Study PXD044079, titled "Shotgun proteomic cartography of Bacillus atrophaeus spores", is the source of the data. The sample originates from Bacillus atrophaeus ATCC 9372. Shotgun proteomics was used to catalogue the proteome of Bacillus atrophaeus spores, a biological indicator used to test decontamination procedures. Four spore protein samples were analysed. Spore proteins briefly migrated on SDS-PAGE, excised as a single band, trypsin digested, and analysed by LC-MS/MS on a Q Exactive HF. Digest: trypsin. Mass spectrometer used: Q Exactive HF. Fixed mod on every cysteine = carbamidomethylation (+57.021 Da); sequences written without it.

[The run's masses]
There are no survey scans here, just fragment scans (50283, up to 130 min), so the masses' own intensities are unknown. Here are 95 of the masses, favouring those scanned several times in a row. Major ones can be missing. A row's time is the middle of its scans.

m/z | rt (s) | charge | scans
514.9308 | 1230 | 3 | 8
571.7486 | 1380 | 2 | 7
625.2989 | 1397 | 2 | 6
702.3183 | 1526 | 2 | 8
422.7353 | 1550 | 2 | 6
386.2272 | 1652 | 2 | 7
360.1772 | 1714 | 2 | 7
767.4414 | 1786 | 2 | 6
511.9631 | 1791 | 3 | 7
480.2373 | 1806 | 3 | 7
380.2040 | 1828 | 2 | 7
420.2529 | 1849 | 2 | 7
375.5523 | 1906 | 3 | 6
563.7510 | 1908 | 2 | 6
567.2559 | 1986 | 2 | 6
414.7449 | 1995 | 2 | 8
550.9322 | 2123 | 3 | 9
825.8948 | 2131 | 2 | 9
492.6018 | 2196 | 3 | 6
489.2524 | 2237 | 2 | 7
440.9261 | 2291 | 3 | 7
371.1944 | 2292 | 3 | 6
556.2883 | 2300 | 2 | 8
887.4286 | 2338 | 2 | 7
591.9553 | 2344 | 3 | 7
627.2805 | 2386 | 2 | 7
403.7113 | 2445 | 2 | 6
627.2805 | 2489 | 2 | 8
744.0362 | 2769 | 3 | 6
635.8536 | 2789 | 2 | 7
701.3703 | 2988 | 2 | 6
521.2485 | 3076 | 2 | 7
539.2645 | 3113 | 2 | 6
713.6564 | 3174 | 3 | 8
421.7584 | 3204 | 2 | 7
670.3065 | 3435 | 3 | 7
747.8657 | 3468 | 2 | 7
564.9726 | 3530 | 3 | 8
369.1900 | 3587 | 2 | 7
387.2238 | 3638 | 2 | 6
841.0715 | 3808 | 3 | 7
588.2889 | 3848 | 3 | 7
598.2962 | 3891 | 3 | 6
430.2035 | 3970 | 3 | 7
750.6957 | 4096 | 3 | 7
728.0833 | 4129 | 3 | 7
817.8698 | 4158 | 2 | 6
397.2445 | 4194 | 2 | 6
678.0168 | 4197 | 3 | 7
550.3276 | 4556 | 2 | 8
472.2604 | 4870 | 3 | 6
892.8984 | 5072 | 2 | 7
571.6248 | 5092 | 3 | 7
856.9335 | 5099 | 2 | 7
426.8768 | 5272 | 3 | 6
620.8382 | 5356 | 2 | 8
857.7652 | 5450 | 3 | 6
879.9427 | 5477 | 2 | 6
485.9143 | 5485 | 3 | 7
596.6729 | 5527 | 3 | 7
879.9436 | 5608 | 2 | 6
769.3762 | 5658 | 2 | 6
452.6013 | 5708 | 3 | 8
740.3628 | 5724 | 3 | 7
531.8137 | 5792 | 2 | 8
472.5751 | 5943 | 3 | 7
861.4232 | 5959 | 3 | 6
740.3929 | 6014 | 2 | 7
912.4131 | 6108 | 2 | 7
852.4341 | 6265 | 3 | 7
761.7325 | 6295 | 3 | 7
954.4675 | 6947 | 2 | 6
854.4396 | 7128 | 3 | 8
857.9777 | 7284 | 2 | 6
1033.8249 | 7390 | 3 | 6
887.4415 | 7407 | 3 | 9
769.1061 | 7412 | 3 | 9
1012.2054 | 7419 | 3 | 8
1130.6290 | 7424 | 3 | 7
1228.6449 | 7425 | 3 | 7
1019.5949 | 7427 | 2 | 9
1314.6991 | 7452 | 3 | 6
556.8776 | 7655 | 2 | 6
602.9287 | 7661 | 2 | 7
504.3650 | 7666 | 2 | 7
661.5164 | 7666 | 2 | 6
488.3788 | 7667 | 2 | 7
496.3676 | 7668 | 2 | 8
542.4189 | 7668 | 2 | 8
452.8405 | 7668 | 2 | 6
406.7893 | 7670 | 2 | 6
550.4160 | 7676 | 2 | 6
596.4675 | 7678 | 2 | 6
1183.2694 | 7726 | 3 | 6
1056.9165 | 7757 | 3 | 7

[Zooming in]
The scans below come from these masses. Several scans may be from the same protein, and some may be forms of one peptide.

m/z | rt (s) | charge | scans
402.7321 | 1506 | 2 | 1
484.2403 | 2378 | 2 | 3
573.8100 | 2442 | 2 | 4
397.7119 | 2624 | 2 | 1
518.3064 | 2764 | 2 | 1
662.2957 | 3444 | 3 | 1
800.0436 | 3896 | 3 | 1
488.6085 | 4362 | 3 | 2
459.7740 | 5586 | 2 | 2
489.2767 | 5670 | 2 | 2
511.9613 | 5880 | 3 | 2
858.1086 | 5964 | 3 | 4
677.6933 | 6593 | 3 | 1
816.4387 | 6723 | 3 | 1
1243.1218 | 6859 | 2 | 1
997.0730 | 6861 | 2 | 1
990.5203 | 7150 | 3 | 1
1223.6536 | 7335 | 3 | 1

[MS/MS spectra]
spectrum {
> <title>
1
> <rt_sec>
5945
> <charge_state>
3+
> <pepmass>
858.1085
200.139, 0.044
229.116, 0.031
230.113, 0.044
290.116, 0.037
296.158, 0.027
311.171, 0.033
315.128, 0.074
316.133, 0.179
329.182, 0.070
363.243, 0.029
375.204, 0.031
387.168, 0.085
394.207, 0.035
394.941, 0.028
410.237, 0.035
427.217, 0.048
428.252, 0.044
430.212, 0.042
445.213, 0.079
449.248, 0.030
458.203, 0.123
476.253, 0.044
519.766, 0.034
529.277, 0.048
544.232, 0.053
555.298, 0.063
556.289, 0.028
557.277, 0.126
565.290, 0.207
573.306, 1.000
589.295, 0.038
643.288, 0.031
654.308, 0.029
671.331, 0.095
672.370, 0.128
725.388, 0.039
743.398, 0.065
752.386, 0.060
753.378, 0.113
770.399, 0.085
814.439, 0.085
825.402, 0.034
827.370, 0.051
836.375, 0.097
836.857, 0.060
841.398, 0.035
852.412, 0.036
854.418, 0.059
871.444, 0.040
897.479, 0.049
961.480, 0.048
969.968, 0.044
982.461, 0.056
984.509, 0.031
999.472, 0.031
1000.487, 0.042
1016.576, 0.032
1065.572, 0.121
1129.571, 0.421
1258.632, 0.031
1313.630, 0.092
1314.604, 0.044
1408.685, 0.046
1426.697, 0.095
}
Identified fragments: no ion series assigned
Best candidate: no confident match

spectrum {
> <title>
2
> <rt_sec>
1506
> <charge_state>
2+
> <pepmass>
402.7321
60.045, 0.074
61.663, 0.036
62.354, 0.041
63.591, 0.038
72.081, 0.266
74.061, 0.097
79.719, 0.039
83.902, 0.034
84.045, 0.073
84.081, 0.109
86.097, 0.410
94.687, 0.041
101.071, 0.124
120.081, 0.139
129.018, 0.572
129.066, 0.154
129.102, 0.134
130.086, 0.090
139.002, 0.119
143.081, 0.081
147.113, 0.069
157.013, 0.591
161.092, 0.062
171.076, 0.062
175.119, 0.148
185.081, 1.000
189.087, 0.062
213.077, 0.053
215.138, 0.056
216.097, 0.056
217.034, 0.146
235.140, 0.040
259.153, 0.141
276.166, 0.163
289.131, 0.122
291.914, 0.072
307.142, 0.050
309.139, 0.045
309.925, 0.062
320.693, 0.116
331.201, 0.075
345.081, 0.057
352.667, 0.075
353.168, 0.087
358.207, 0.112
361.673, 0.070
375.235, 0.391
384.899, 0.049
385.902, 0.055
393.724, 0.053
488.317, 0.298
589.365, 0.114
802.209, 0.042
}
Identified fragments: y1 175.12, y2 276.17, y3 375.24, y4 488.32, y5 589.37, b2 129.07, b3 216.10, y3-17 358.21, a2 101.07, parent-18^2 393.72, immonium S 60.05, immonium V 72.08, immonium T 74.06, immonium L/I 86.10
Best candidate: AGSTLVTR
ID confidence: near certain, 99%
Source protein: YitI (BATR1942_03135, A0ABM5LV12)

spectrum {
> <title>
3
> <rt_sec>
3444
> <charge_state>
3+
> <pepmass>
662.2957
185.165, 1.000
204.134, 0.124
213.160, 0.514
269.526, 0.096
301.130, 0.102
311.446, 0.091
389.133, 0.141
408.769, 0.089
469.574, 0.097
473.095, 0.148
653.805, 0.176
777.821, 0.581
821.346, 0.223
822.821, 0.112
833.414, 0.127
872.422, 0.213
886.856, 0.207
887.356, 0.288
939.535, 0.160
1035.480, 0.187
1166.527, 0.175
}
Identified fragments: y2 204.13, y8 872.42, y9 1035.48, y10 1166.53, y13^2 777.82, y14^2 821.35, y15^2 886.86, b2 213.16, a2 185.17, internal PMC 389.13, y15^2 13C 887.36
Best candidate: IVMSPMCMYSSHNKDGK
ID confidence: very likely, 90%
Source protein: NADPH dehydrogenase (namA, A0ABM5LYM7)

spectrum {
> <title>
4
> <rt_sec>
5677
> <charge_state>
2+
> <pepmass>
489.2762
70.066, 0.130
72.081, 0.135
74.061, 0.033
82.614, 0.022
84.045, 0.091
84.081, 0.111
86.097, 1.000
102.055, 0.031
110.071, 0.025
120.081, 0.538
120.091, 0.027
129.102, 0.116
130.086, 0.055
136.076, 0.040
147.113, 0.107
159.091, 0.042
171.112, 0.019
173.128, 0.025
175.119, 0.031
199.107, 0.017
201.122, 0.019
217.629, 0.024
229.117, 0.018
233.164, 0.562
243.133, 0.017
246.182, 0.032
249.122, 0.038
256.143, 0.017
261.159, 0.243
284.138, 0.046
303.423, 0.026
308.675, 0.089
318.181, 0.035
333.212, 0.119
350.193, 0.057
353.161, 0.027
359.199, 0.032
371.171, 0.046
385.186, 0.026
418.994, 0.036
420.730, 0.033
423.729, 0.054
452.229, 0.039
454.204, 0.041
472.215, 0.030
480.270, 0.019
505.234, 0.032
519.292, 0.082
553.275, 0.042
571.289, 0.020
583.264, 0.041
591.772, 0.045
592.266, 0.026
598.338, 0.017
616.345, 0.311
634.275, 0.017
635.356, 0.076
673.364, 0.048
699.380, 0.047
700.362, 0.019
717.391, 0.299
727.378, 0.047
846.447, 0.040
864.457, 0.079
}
Identified fragments: y1 147.11, y2 246.18, y3 333.21, y4 519.29, y5 616.35, y5^2 308.68, y6 717.39, y6^2 359.20, y7 864.46, b2 261.16, y1-18 129.10, y1-17 130.09, y5-18 598.34, y6-18 699.38, y6-17 700.36, y6-18^2 350.19, y7-18 846.45, y7-18^2 423.73, a2 233.16, parent-18^2 480.27, internal TP-28 171.11, internal TP 199.11, internal FT 249.12, internal PW-28 256.14, internal PW 284.14, internal PWS-18 353.16, internal PWS 371.17, internal TPW 385.19, internal TPWS 472.22, immonium P 70.07, immonium V 72.08, immonium T 74.06, immonium K-17 84.08, immonium L/I 86.10, immonium F 120.08, immonium W 159.09
Best candidate: LFTPWSVK
ID confidence: near certain, 99%
Source protein: NADPH dehydrogenase (namA, A0ABM5LYM7)

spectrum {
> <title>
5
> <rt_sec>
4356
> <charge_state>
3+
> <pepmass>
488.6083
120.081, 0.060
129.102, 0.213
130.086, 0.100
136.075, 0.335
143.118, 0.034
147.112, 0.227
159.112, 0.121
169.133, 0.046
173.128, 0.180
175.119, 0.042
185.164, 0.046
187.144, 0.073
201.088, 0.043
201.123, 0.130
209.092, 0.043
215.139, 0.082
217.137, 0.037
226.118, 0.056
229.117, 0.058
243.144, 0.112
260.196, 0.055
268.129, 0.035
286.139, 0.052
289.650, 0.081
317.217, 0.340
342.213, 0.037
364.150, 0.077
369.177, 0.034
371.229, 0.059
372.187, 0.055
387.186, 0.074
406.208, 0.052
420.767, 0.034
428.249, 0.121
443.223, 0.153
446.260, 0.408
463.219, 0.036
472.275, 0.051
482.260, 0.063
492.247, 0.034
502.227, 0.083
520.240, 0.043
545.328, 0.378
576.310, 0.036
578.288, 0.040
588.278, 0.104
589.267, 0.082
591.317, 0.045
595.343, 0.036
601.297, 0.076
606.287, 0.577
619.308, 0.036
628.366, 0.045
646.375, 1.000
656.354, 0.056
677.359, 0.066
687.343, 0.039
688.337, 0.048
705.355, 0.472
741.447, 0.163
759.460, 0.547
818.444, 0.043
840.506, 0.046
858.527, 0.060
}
Identified fragments: y1 147.11, y3 317.22, y3^2 159.11, y4 446.26, b2 201.09, y1-18 129.10, y1-17 130.09, y4-18 428.25, immonium Y 136.08
Best candidate: AETYLKQAIEIGK
ID confidence: very likely, 90%
Source protein: Aspartate phosphatase response regulator (BATR1942_07265, A0ABN3ZCC1)

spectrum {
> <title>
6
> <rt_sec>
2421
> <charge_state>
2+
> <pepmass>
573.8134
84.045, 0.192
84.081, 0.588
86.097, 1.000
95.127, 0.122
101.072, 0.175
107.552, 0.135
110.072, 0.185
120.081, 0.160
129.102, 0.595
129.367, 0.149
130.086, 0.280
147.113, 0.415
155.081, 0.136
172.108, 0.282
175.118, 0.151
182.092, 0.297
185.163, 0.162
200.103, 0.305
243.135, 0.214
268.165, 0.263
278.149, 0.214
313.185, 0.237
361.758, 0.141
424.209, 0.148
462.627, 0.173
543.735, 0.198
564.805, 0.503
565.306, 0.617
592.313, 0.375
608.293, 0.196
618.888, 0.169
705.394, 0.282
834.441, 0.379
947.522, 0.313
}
Identified fragments: y1 147.11, y2 278.15, y5 592.31, y6 705.39, y7 834.44, y8 947.52, b2 200.10, b3 313.19, y1-18 129.10, y1-17 130.09, b2-18 182.09, a1 101.07, a2 172.11, parent-18^2 564.81, parent-17^2 565.31, internal IE 243.14, immonium E-18 84.05, immonium K-17 84.08, immonium L/I 86.10
Best candidate: QAIEIGKEMK
ID confidence: near certain, 99%
Source protein: Aspartate phosphatase response regulator (BATR1942_07265, A0ABN3ZCC1)

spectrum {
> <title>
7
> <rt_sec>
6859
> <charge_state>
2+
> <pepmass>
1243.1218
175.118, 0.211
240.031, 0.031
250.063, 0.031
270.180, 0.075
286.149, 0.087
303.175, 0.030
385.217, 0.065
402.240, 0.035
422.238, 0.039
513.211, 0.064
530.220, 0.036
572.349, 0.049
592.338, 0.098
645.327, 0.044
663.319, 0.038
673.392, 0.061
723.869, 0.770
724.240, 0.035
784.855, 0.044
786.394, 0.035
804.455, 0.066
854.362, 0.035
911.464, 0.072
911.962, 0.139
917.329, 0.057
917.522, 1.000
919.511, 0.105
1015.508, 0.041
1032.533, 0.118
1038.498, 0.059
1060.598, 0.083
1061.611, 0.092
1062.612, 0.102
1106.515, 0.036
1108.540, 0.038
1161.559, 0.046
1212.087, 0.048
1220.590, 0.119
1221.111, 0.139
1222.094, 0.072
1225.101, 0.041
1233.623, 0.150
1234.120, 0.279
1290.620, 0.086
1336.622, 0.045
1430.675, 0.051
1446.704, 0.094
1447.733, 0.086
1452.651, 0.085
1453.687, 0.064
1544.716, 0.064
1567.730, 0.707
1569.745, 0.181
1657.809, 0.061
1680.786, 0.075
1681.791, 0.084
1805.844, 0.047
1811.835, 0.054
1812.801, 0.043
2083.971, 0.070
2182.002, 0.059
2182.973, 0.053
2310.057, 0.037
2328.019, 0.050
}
Identified fragments: y1 175.12, y2 303.18, y3 402.24, y5 572.35, y6 673.39, y7 804.46, y8 917.52, y9 1032.53, y11 1290.62, y12 1446.70, y12^2 723.87, y15^2 911.46, b3 270.18, b6 663.32, b9 1038.50, b13 1567.73, b14 1680.79, b15 1811.84, y2-17 286.15, y3-17 385.22, y9-17 1015.51, y13-17 1544.72, y14-17 1657.81, b6-18 645.33, parent-18^2 1233.62, parent-17^2 1234.12, internal DREE 530.22, y15^2 13C 911.96, b14 13C 1681.79
Best candidate: GVIYTEFIDREEDIMTGIVQR selected as M+1
ID confidence: very likely, 90%
Source protein: Transcription termination/antitermination protein NusA (nusA, A0ABM5LWM3)

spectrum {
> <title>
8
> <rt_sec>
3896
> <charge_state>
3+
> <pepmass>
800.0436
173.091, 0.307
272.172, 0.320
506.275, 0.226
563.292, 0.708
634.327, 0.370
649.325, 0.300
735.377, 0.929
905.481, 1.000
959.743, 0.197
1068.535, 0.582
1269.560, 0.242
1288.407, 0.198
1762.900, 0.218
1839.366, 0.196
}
Identified fragments: no ion series assigned
Best candidate: no reliable match

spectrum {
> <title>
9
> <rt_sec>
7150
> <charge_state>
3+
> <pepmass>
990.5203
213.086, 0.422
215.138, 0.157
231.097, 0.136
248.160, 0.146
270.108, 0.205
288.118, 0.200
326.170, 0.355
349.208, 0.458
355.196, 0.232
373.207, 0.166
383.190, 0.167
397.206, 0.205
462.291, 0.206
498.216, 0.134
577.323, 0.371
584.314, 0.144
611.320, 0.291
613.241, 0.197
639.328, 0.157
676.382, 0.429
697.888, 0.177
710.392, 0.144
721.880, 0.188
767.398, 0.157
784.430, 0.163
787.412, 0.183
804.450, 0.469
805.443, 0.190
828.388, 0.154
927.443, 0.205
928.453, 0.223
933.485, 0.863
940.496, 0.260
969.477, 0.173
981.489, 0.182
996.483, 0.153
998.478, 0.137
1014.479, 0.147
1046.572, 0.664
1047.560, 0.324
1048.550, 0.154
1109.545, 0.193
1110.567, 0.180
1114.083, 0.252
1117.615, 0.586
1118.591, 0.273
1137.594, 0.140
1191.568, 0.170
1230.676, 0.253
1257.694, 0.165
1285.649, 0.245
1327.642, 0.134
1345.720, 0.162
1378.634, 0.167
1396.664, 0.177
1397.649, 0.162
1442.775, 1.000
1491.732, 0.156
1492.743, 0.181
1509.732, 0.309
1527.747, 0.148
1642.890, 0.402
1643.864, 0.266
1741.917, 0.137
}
Identified fragments: y2 248.16, y3 349.21, y4 462.29, y5 577.32, y6 676.38, y7 804.45, y8 933.49, y9 1046.57, y10 1117.62, y11 1230.68, y12 1345.72, y13 1442.78, y13^2 721.88, y15 1642.89, b2 231.10, b3 288.12, b12 1327.64, b14 1527.75, y7-17 787.41, b2-18 213.09, b3-18 270.11, b4-18 383.19, b5-18 498.22, b6-18 613.24, b13-18 1396.66, b14-18 1509.73, internal IT 215.14, internal LPD 326.17, internal PDLA 397.21
Best candidate: ETGLDDITFVHVSLPDLALEQVDITTK
ID confidence: near certain, 99%
Source protein: Isopentenyl-diphosphate delta-isomerase (fni, A0ABN3ZF24)

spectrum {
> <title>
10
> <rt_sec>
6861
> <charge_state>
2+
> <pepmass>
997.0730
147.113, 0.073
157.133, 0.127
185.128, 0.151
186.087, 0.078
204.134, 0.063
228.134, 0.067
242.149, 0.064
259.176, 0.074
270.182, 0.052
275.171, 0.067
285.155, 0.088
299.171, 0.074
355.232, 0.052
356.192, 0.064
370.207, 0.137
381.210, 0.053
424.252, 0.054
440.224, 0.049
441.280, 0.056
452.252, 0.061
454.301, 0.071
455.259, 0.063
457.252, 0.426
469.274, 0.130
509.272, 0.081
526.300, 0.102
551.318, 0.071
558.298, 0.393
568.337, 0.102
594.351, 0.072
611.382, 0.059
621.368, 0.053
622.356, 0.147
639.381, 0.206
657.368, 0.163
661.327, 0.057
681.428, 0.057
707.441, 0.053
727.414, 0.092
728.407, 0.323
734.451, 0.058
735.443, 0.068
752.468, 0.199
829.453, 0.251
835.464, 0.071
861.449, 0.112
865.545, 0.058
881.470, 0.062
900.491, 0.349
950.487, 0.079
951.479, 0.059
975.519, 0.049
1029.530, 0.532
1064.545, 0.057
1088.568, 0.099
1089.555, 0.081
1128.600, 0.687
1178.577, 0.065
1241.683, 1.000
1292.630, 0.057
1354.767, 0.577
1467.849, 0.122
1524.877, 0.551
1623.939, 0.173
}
Identified fragments: y4 457.25, y5 558.30, y6 657.37, y7 728.41, y8 829.45, y9 900.49, y10 1029.53, y11 1128.60, y12 1241.68, y13 1354.77, y14 1467.85, y15 1524.88, y16 1623.94, b2 185.13, b3 242.15, b4 370.21, b5 469.27, b6 526.30, b7 639.38, b8 752.47, b9 865.55, y4-17 440.22, b5-17 452.25, b6-17 509.27, b7-18 621.37, b7-17 622.36, b8-18 734.45, b8-17 735.44, a2 157.13, a5 441.28, internal GQ 186.09, internal QV 228.13, internal VGL 270.18, internal GQV 285.16, internal IGQ 299.17
Best candidate: AIGQVGLIIVEATAVTPQGR
ID confidence: near certain, 99%
Source protein: NADPH dehydrogenase (namA, A0ABM5LYM7)

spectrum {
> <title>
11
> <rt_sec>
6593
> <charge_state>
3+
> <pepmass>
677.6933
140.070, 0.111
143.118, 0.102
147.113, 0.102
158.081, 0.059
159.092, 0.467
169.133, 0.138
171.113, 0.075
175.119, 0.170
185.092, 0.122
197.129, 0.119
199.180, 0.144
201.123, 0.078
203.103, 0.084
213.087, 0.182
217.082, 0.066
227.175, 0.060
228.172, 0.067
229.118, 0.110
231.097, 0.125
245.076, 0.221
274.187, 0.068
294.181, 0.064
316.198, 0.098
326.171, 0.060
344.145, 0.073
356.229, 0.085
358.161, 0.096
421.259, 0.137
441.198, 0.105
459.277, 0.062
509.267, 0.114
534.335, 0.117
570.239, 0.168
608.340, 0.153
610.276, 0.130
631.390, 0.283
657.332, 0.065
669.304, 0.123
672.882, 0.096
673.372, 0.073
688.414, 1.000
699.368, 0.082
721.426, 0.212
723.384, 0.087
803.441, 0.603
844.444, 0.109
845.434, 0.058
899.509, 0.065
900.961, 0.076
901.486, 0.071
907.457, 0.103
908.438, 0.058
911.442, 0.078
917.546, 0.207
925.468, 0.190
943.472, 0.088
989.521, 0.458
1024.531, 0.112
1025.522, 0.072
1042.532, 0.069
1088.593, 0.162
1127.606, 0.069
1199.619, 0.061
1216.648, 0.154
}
Identified fragments: y1 175.12, y2 274.19, y3 421.26, y4 534.34, y5 631.39, y5^2 316.20, y6 688.41, y7 803.44, y8 989.52, y9 1088.59, y10 1216.65, y14^2 844.44, b2 231.10, b8 943.47, b9 1042.53, y10-17 1199.62, b2-18 213.09, b3-18 326.17, b4-18 441.20, b5-18 570.24, b6-18 669.30, b8-18 925.47, b9-18 1024.53, b9-17 1025.52, a2 203.10, internal ID-28 201.12, internal DE-28 217.08, internal VK 228.17, internal ID 229.12, internal DE 245.08, internal DEV 344.15, internal VKQ 356.23, internal IDE 358.16, immonium W 159.09
Best candidate: ETIDEVKQVWDGPLFVR
ID confidence: near certain, 99%
Source protein: NADPH dehydrogenase (namA, A0ABM5LYM7)

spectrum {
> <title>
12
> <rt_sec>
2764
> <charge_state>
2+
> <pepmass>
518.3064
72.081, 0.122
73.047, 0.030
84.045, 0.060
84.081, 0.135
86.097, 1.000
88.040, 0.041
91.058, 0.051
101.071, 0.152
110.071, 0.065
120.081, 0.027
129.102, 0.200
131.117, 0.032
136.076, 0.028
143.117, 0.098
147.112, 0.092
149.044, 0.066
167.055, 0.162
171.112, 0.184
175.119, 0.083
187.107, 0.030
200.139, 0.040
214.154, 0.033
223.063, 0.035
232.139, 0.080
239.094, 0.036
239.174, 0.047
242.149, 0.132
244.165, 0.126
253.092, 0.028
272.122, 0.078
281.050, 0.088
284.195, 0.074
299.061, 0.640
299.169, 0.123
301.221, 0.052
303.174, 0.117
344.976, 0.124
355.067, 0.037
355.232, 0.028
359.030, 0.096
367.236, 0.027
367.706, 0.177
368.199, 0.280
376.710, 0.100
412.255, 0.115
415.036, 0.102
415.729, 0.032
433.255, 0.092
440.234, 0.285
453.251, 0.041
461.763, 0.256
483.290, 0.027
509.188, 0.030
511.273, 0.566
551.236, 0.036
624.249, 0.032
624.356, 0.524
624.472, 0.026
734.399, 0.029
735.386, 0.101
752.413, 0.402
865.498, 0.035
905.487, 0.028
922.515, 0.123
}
Identified fragments: y1 175.12, y2 232.14, y3 303.17, y4 440.23, y5 511.27, y6 624.36, y7 752.41, y7^2 376.71, y8 865.50, y8^2 433.26, y9 922.52, y9^2 461.76, b2 171.11, b3 284.20, b4 412.26, y7-17 735.39, y7-17^2 368.20, y9-17 905.49, y9-17^2 453.25, a2 143.12, internal IQ-28 214.15, internal IQ 242.15, internal GIQ 299.17, internal IQL 355.23, immonium Q-17 84.05, immonium L/I 86.10, immonium Q 101.07, immonium H 110.07
Best candidate: IGIQLAHAGR
ID confidence: near certain, 99%
Source protein: NADPH dehydrogenase (namA, A0ABM5LYM7)

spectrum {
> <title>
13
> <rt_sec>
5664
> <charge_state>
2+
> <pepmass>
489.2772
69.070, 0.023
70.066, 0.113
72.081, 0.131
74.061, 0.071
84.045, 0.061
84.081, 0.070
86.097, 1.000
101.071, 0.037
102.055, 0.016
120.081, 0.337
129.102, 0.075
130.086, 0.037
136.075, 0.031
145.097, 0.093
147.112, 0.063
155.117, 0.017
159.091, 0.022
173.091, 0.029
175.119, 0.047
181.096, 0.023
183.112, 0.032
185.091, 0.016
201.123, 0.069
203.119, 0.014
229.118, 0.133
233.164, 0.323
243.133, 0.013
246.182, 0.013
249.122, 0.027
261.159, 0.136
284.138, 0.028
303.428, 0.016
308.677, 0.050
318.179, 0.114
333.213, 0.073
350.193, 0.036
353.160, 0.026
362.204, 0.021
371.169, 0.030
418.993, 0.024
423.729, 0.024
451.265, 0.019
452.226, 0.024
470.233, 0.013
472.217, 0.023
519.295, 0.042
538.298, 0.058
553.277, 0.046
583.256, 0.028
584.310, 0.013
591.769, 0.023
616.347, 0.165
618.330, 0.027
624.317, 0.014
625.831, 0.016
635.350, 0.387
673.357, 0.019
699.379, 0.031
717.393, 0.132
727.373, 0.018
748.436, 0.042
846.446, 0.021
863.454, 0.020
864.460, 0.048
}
Same precursor as scan 4 and at about the same time. Shared peaks include that scan's y1, y2, y3, y4, y5, y5^2, y6 and y7.
Identified fragments: y1 147.11, y2 246.18, y3 333.21, y4 519.30, y5 616.35, y5^2 308.68, y6 717.39, y7 864.46, b2 261.16, b3 362.20, y1-18 129.10, y1-17 130.09, y6-18 699.38, y6-18^2 350.19, y7-18 846.45, y7-18^2 423.73, a2 233.16, internal FT 249.12, internal PW 284.14, internal PWS-18 353.16, internal PWS 371.17, internal TPWS 472.22, immonium P 70.07, immonium V 72.08, immonium T 74.06, immonium K-17 84.08, immonium L/I 86.10, immonium F 120.08, immonium W 159.09
Best candidate: LFTPWSVK
ID confidence: near certain, 99%
Source protein: NADPH dehydrogenase (namA, A0ABM5LYM7)
Apparently also in the isolation window: LDIPSLYR, charge 2, m/z 488.78; its peaks: y1 175.12, b2 229.12, y3 451.27, y4 538.30, y5 635.35, y6 748.44

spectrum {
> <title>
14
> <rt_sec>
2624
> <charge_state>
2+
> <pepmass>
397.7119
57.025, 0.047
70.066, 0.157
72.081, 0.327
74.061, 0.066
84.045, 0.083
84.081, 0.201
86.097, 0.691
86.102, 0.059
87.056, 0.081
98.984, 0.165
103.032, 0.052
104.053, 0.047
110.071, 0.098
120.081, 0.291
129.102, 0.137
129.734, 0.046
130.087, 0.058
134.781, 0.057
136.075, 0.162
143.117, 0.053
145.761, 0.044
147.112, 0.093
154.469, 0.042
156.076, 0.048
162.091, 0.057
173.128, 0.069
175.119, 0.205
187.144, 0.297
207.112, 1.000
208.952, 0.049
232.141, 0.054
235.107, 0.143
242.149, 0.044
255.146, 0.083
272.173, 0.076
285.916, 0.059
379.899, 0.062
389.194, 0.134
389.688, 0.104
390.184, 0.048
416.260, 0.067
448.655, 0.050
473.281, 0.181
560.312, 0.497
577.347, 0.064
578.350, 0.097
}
Identified fragments: y1 175.12, y2 232.14, y4 416.26, y5 473.28, y6 560.31, b2 235.11, a2 207.11, parent-17^2 389.19, internal GAL 242.15, immonium L/I 86.10, immonium F 120.08
Best candidate: SFSGALGR
ID confidence: near certain, 99%
Source protein: Isopentenyl-diphosphate delta-isomerase (fni, A0ABN3ZF24)

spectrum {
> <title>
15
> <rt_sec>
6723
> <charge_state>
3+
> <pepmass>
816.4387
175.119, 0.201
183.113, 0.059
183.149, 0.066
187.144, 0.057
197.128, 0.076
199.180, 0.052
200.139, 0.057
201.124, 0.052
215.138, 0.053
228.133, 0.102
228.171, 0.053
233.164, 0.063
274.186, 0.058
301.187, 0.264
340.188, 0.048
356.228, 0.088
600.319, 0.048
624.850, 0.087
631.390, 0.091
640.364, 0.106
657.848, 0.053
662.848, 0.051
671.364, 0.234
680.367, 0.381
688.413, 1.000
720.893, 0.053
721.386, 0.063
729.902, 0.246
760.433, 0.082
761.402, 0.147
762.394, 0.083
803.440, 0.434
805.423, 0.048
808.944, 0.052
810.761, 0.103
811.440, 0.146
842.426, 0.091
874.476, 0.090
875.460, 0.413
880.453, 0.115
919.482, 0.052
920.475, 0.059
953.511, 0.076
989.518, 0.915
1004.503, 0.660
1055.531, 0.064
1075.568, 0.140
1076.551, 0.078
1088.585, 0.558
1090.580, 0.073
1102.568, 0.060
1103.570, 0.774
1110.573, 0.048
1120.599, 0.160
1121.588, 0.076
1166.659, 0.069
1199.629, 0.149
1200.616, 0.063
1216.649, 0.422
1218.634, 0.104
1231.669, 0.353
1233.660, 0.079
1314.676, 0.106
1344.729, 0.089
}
Against scan 11, the neutral mass is about 416.24 Da heavier. Recurring here: scan 11's y1, y2, y5, y6, y7, y8, y9 and y10.
Identified fragments: y1 175.12, y2 274.19, y5 631.39, y6 688.41, y7 803.44, y8 989.52, y9 1088.59, y10 1216.65, y11 1344.73, b6 760.43, b7 875.46, b8 1004.50, b9 1103.57, b10 1231.67, b11^2 680.37, b12^2 729.90, b14^2 880.45, y10-17 1199.63, b11-18^2 671.36, b12-18^2 720.89, b12-17^2 721.39, a2 233.16, parent-17^3 810.76, internal TI-28 187.14, internal TI-18 197.13, internal QV-28 200.14, internal TI 215.14, internal QV 228.13, internal VK 228.17, internal VKQ 356.23
Best candidate: FLRETIDEVKQVWDGPLFVR
ID confidence: near certain, 99%
Source protein: NADPH dehydrogenase (namA, A0ABM5LYM7)

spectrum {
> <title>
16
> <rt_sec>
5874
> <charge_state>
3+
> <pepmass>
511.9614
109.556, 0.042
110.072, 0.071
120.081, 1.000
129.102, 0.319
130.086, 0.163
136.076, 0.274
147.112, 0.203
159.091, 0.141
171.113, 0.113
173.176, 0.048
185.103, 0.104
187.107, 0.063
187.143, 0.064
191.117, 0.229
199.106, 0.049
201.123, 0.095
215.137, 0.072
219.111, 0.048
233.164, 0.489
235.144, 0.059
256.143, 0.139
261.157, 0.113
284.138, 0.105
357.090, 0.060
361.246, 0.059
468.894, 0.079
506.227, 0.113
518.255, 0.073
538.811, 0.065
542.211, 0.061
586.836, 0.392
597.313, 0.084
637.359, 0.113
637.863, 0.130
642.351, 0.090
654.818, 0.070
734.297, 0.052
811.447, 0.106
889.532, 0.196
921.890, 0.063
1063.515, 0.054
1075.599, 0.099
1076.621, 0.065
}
Relative to scan 13, the neutral mass is about 556.32 Da heavier. The peaks in common include that scan's b2 and y1. Moved by the same mass, divided by the ion's charge: scan 13's y3 to 889.53 (y8 here), y5^2 to 586.84 (y10^2 here).
Identified fragments: y1 147.11, y3 361.25, y8 889.53, y10^2 586.84, y11^2 637.36, b2 261.16, y1-18 129.10, y1-17 130.09, a2 233.16, internal TP-28 171.11, internal SV 187.11, internal TI-28 187.14, internal TP 199.11, internal VT 201.12, internal TI 215.14, internal PW-28 256.14, internal PW 284.14, immonium F 120.08, immonium W 159.09, y11^2 13C 637.86
Best candidate: LFTPWSVKDVTIK
ID confidence: near certain, 99%
Source protein: NADPH dehydrogenase (namA, A0ABM5LYM7)

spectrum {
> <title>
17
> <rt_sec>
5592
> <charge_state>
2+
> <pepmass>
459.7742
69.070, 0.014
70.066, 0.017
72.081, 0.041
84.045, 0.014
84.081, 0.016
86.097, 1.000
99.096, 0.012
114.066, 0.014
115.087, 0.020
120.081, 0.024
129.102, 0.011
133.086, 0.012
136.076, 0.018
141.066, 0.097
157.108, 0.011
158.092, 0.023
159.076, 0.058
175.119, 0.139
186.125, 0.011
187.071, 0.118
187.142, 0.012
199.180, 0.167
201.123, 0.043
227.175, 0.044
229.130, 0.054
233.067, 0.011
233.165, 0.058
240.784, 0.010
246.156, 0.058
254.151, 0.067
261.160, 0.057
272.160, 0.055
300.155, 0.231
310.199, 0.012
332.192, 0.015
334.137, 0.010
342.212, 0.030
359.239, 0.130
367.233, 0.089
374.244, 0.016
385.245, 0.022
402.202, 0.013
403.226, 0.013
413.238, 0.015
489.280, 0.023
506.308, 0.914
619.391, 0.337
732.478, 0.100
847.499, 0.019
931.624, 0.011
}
Identified fragments: y1 175.12, y2 246.16, y3 359.24, y4 506.31, y5 619.39, y5^2 310.20, y6 732.48, y7 847.50, b2 187.07, b3 300.16, b4 413.24, y1-18 157.11, y1-17 158.09, y2-17 229.13, y3-17 342.21, y4-17 489.28, a2 159.08, a3 272.16, a4 385.25, internal LI-28 199.18, internal LI 227.18, internal IF-28 233.17, internal IF 261.16, internal LIF 374.24, immonium L/I 86.10, immonium F 120.08
Best candidate: ADLIFIAR
ID confidence: near certain, 99%
Source protein: NADPH dehydrogenase (namA, A0ABM5LYM7)

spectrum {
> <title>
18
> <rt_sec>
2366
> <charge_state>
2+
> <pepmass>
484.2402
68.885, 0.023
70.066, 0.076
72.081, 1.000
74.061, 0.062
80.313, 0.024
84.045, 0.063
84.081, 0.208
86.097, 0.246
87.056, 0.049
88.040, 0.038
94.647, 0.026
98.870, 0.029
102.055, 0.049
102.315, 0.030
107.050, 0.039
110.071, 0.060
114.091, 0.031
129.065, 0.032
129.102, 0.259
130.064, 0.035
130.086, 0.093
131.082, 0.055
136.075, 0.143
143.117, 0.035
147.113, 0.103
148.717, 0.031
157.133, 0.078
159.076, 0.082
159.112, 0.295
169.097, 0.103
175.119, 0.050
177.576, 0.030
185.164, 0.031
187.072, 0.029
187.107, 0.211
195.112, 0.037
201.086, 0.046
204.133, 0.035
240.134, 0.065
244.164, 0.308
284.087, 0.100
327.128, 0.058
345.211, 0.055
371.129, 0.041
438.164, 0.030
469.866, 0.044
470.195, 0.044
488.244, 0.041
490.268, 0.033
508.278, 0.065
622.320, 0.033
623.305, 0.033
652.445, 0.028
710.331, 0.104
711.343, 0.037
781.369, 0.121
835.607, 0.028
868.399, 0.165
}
Identified fragments: y1 147.11, y2 244.16, y3 345.21, y4 508.28, y5 623.31, y6 710.33, y7 781.37, y8 868.40, b2 187.11, y1-18 129.10, y1-17 130.09, y4-18 490.27, b2-18 169.10, b3-18 240.13, a2 159.11, internal SA-28 131.08, internal SA 159.08, immonium P 70.07, immonium V 72.08, immonium T 74.06, immonium K-17 84.08, immonium D 88.04, immonium Y 136.08
Best candidate: VSASDYTPK
ID confidence: near certain, 99%
Source protein: NADPH dehydrogenase (namA, A0ABM5LYM7)

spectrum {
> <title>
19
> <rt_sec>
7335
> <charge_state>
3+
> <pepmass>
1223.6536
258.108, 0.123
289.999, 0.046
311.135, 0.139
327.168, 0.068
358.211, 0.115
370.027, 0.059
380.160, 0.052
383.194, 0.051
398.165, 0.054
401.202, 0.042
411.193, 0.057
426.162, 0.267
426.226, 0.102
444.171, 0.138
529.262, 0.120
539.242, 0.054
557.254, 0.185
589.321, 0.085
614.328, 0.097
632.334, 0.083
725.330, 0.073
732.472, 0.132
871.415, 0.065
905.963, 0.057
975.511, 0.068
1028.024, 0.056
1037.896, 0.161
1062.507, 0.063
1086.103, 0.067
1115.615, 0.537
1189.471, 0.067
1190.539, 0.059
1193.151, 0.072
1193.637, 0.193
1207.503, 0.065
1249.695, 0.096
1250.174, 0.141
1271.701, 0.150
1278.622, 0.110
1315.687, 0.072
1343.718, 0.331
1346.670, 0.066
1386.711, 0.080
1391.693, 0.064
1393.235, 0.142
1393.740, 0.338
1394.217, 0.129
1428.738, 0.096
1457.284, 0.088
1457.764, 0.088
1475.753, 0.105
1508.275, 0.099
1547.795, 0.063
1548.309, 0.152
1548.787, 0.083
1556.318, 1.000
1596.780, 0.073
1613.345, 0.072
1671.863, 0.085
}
Identified fragments: y6 732.47, y22^2 1193.15, y23^2 1249.70, y25^2 1343.72, y26^2 1393.24, y28^2 1457.28, y30^2 1556.32, b2 258.11, b4 444.17, b5 557.25, y30-17^2 1547.80, b3-18 311.14, b4-18 426.16, b5-18 539.24, a5 529.26, internal PTGA 327.17, y26^2 13C 1393.74, y30-17^2 13C 1548.31
Best candidate: EQADIPTGAVGMITNGLAAEEILQNGRADLIFIAR selected as M+1
ID confidence: likely, 75%
Alternative assignments: EQADIPTGAVGMITNGLAAEEILQN(deam)GRADLIFIAR - long shot, 10%; another sequence or form - long shot, 15%
The 1 Da shift has two readings: isotope or deamidation.
Source protein: NADPH dehydrogenase (namA, A0ABM5LYM7)

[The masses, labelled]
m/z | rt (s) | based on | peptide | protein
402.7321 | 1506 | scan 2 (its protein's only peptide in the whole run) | AGSTLVTR | YitI (A0ABM5LV12) (rests on one peptide)
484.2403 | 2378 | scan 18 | VSASDYTPK | namA
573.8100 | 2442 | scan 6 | QAIEIGKEMK | Aspartate phosphatase response regulator (A0ABN3ZCC1)
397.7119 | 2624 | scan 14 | SFSGALGR | fni
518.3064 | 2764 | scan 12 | IGIQLAHAGR | namA
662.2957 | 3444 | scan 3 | IVMSPMCMYSSHNKDGK | namA
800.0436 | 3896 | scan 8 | unknown | -
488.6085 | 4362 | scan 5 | AETYLKQAIEIGK | Aspartate phosphatase response regulator (A0ABN3ZCC1)
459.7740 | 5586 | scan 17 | ADLIFIAR | namA
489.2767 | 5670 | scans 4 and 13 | LFTPWSVK | namA
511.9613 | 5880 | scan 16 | LFTPWSVKDVTIK | namA
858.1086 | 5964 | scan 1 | unknown | -
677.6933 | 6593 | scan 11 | ETIDEVKQVWDGPLFVR | namA
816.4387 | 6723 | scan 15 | FLRETIDEVKQVWDGPLFVR | namA
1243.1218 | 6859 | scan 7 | GVIYTEFIDREEDIMTGIVQR selected as M+1 | nusA
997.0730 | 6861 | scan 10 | AIGQVGLIIVEATAVTPQGR | namA
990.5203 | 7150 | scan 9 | ETGLDDITFVHVSLPDLALEQVDITTK | fni
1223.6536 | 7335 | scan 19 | EQADIPTGAVGMITNGLAAEEILQNGRADLIFIAR selected as M+1 (uncertain) | namA

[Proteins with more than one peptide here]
- Scans 3, 4, 10, 11, 12, 13, 15, 16, 17, 18 and 19: 10 peptides of NADPH dehydrogenase (namA, A0ABM5LYM7). These scans cover residues 5-17, 20-36, 49-68, 99-108, 196-224 and 274-308 of its 338 residues.
- Scans 5 and 6: 2 peptides of Aspartate phosphatase response regulator (BATR1942_07265, A0ABN3ZCC1). These scans cover residues 240-255 of its 377 residues.
- Scans 9 and 14: 2 peptides of Isopentenyl-diphosphate delta-isomerase (fni, A0ABN3ZF24). These scans cover residues 22-48 and 162-169 of its 349 residues.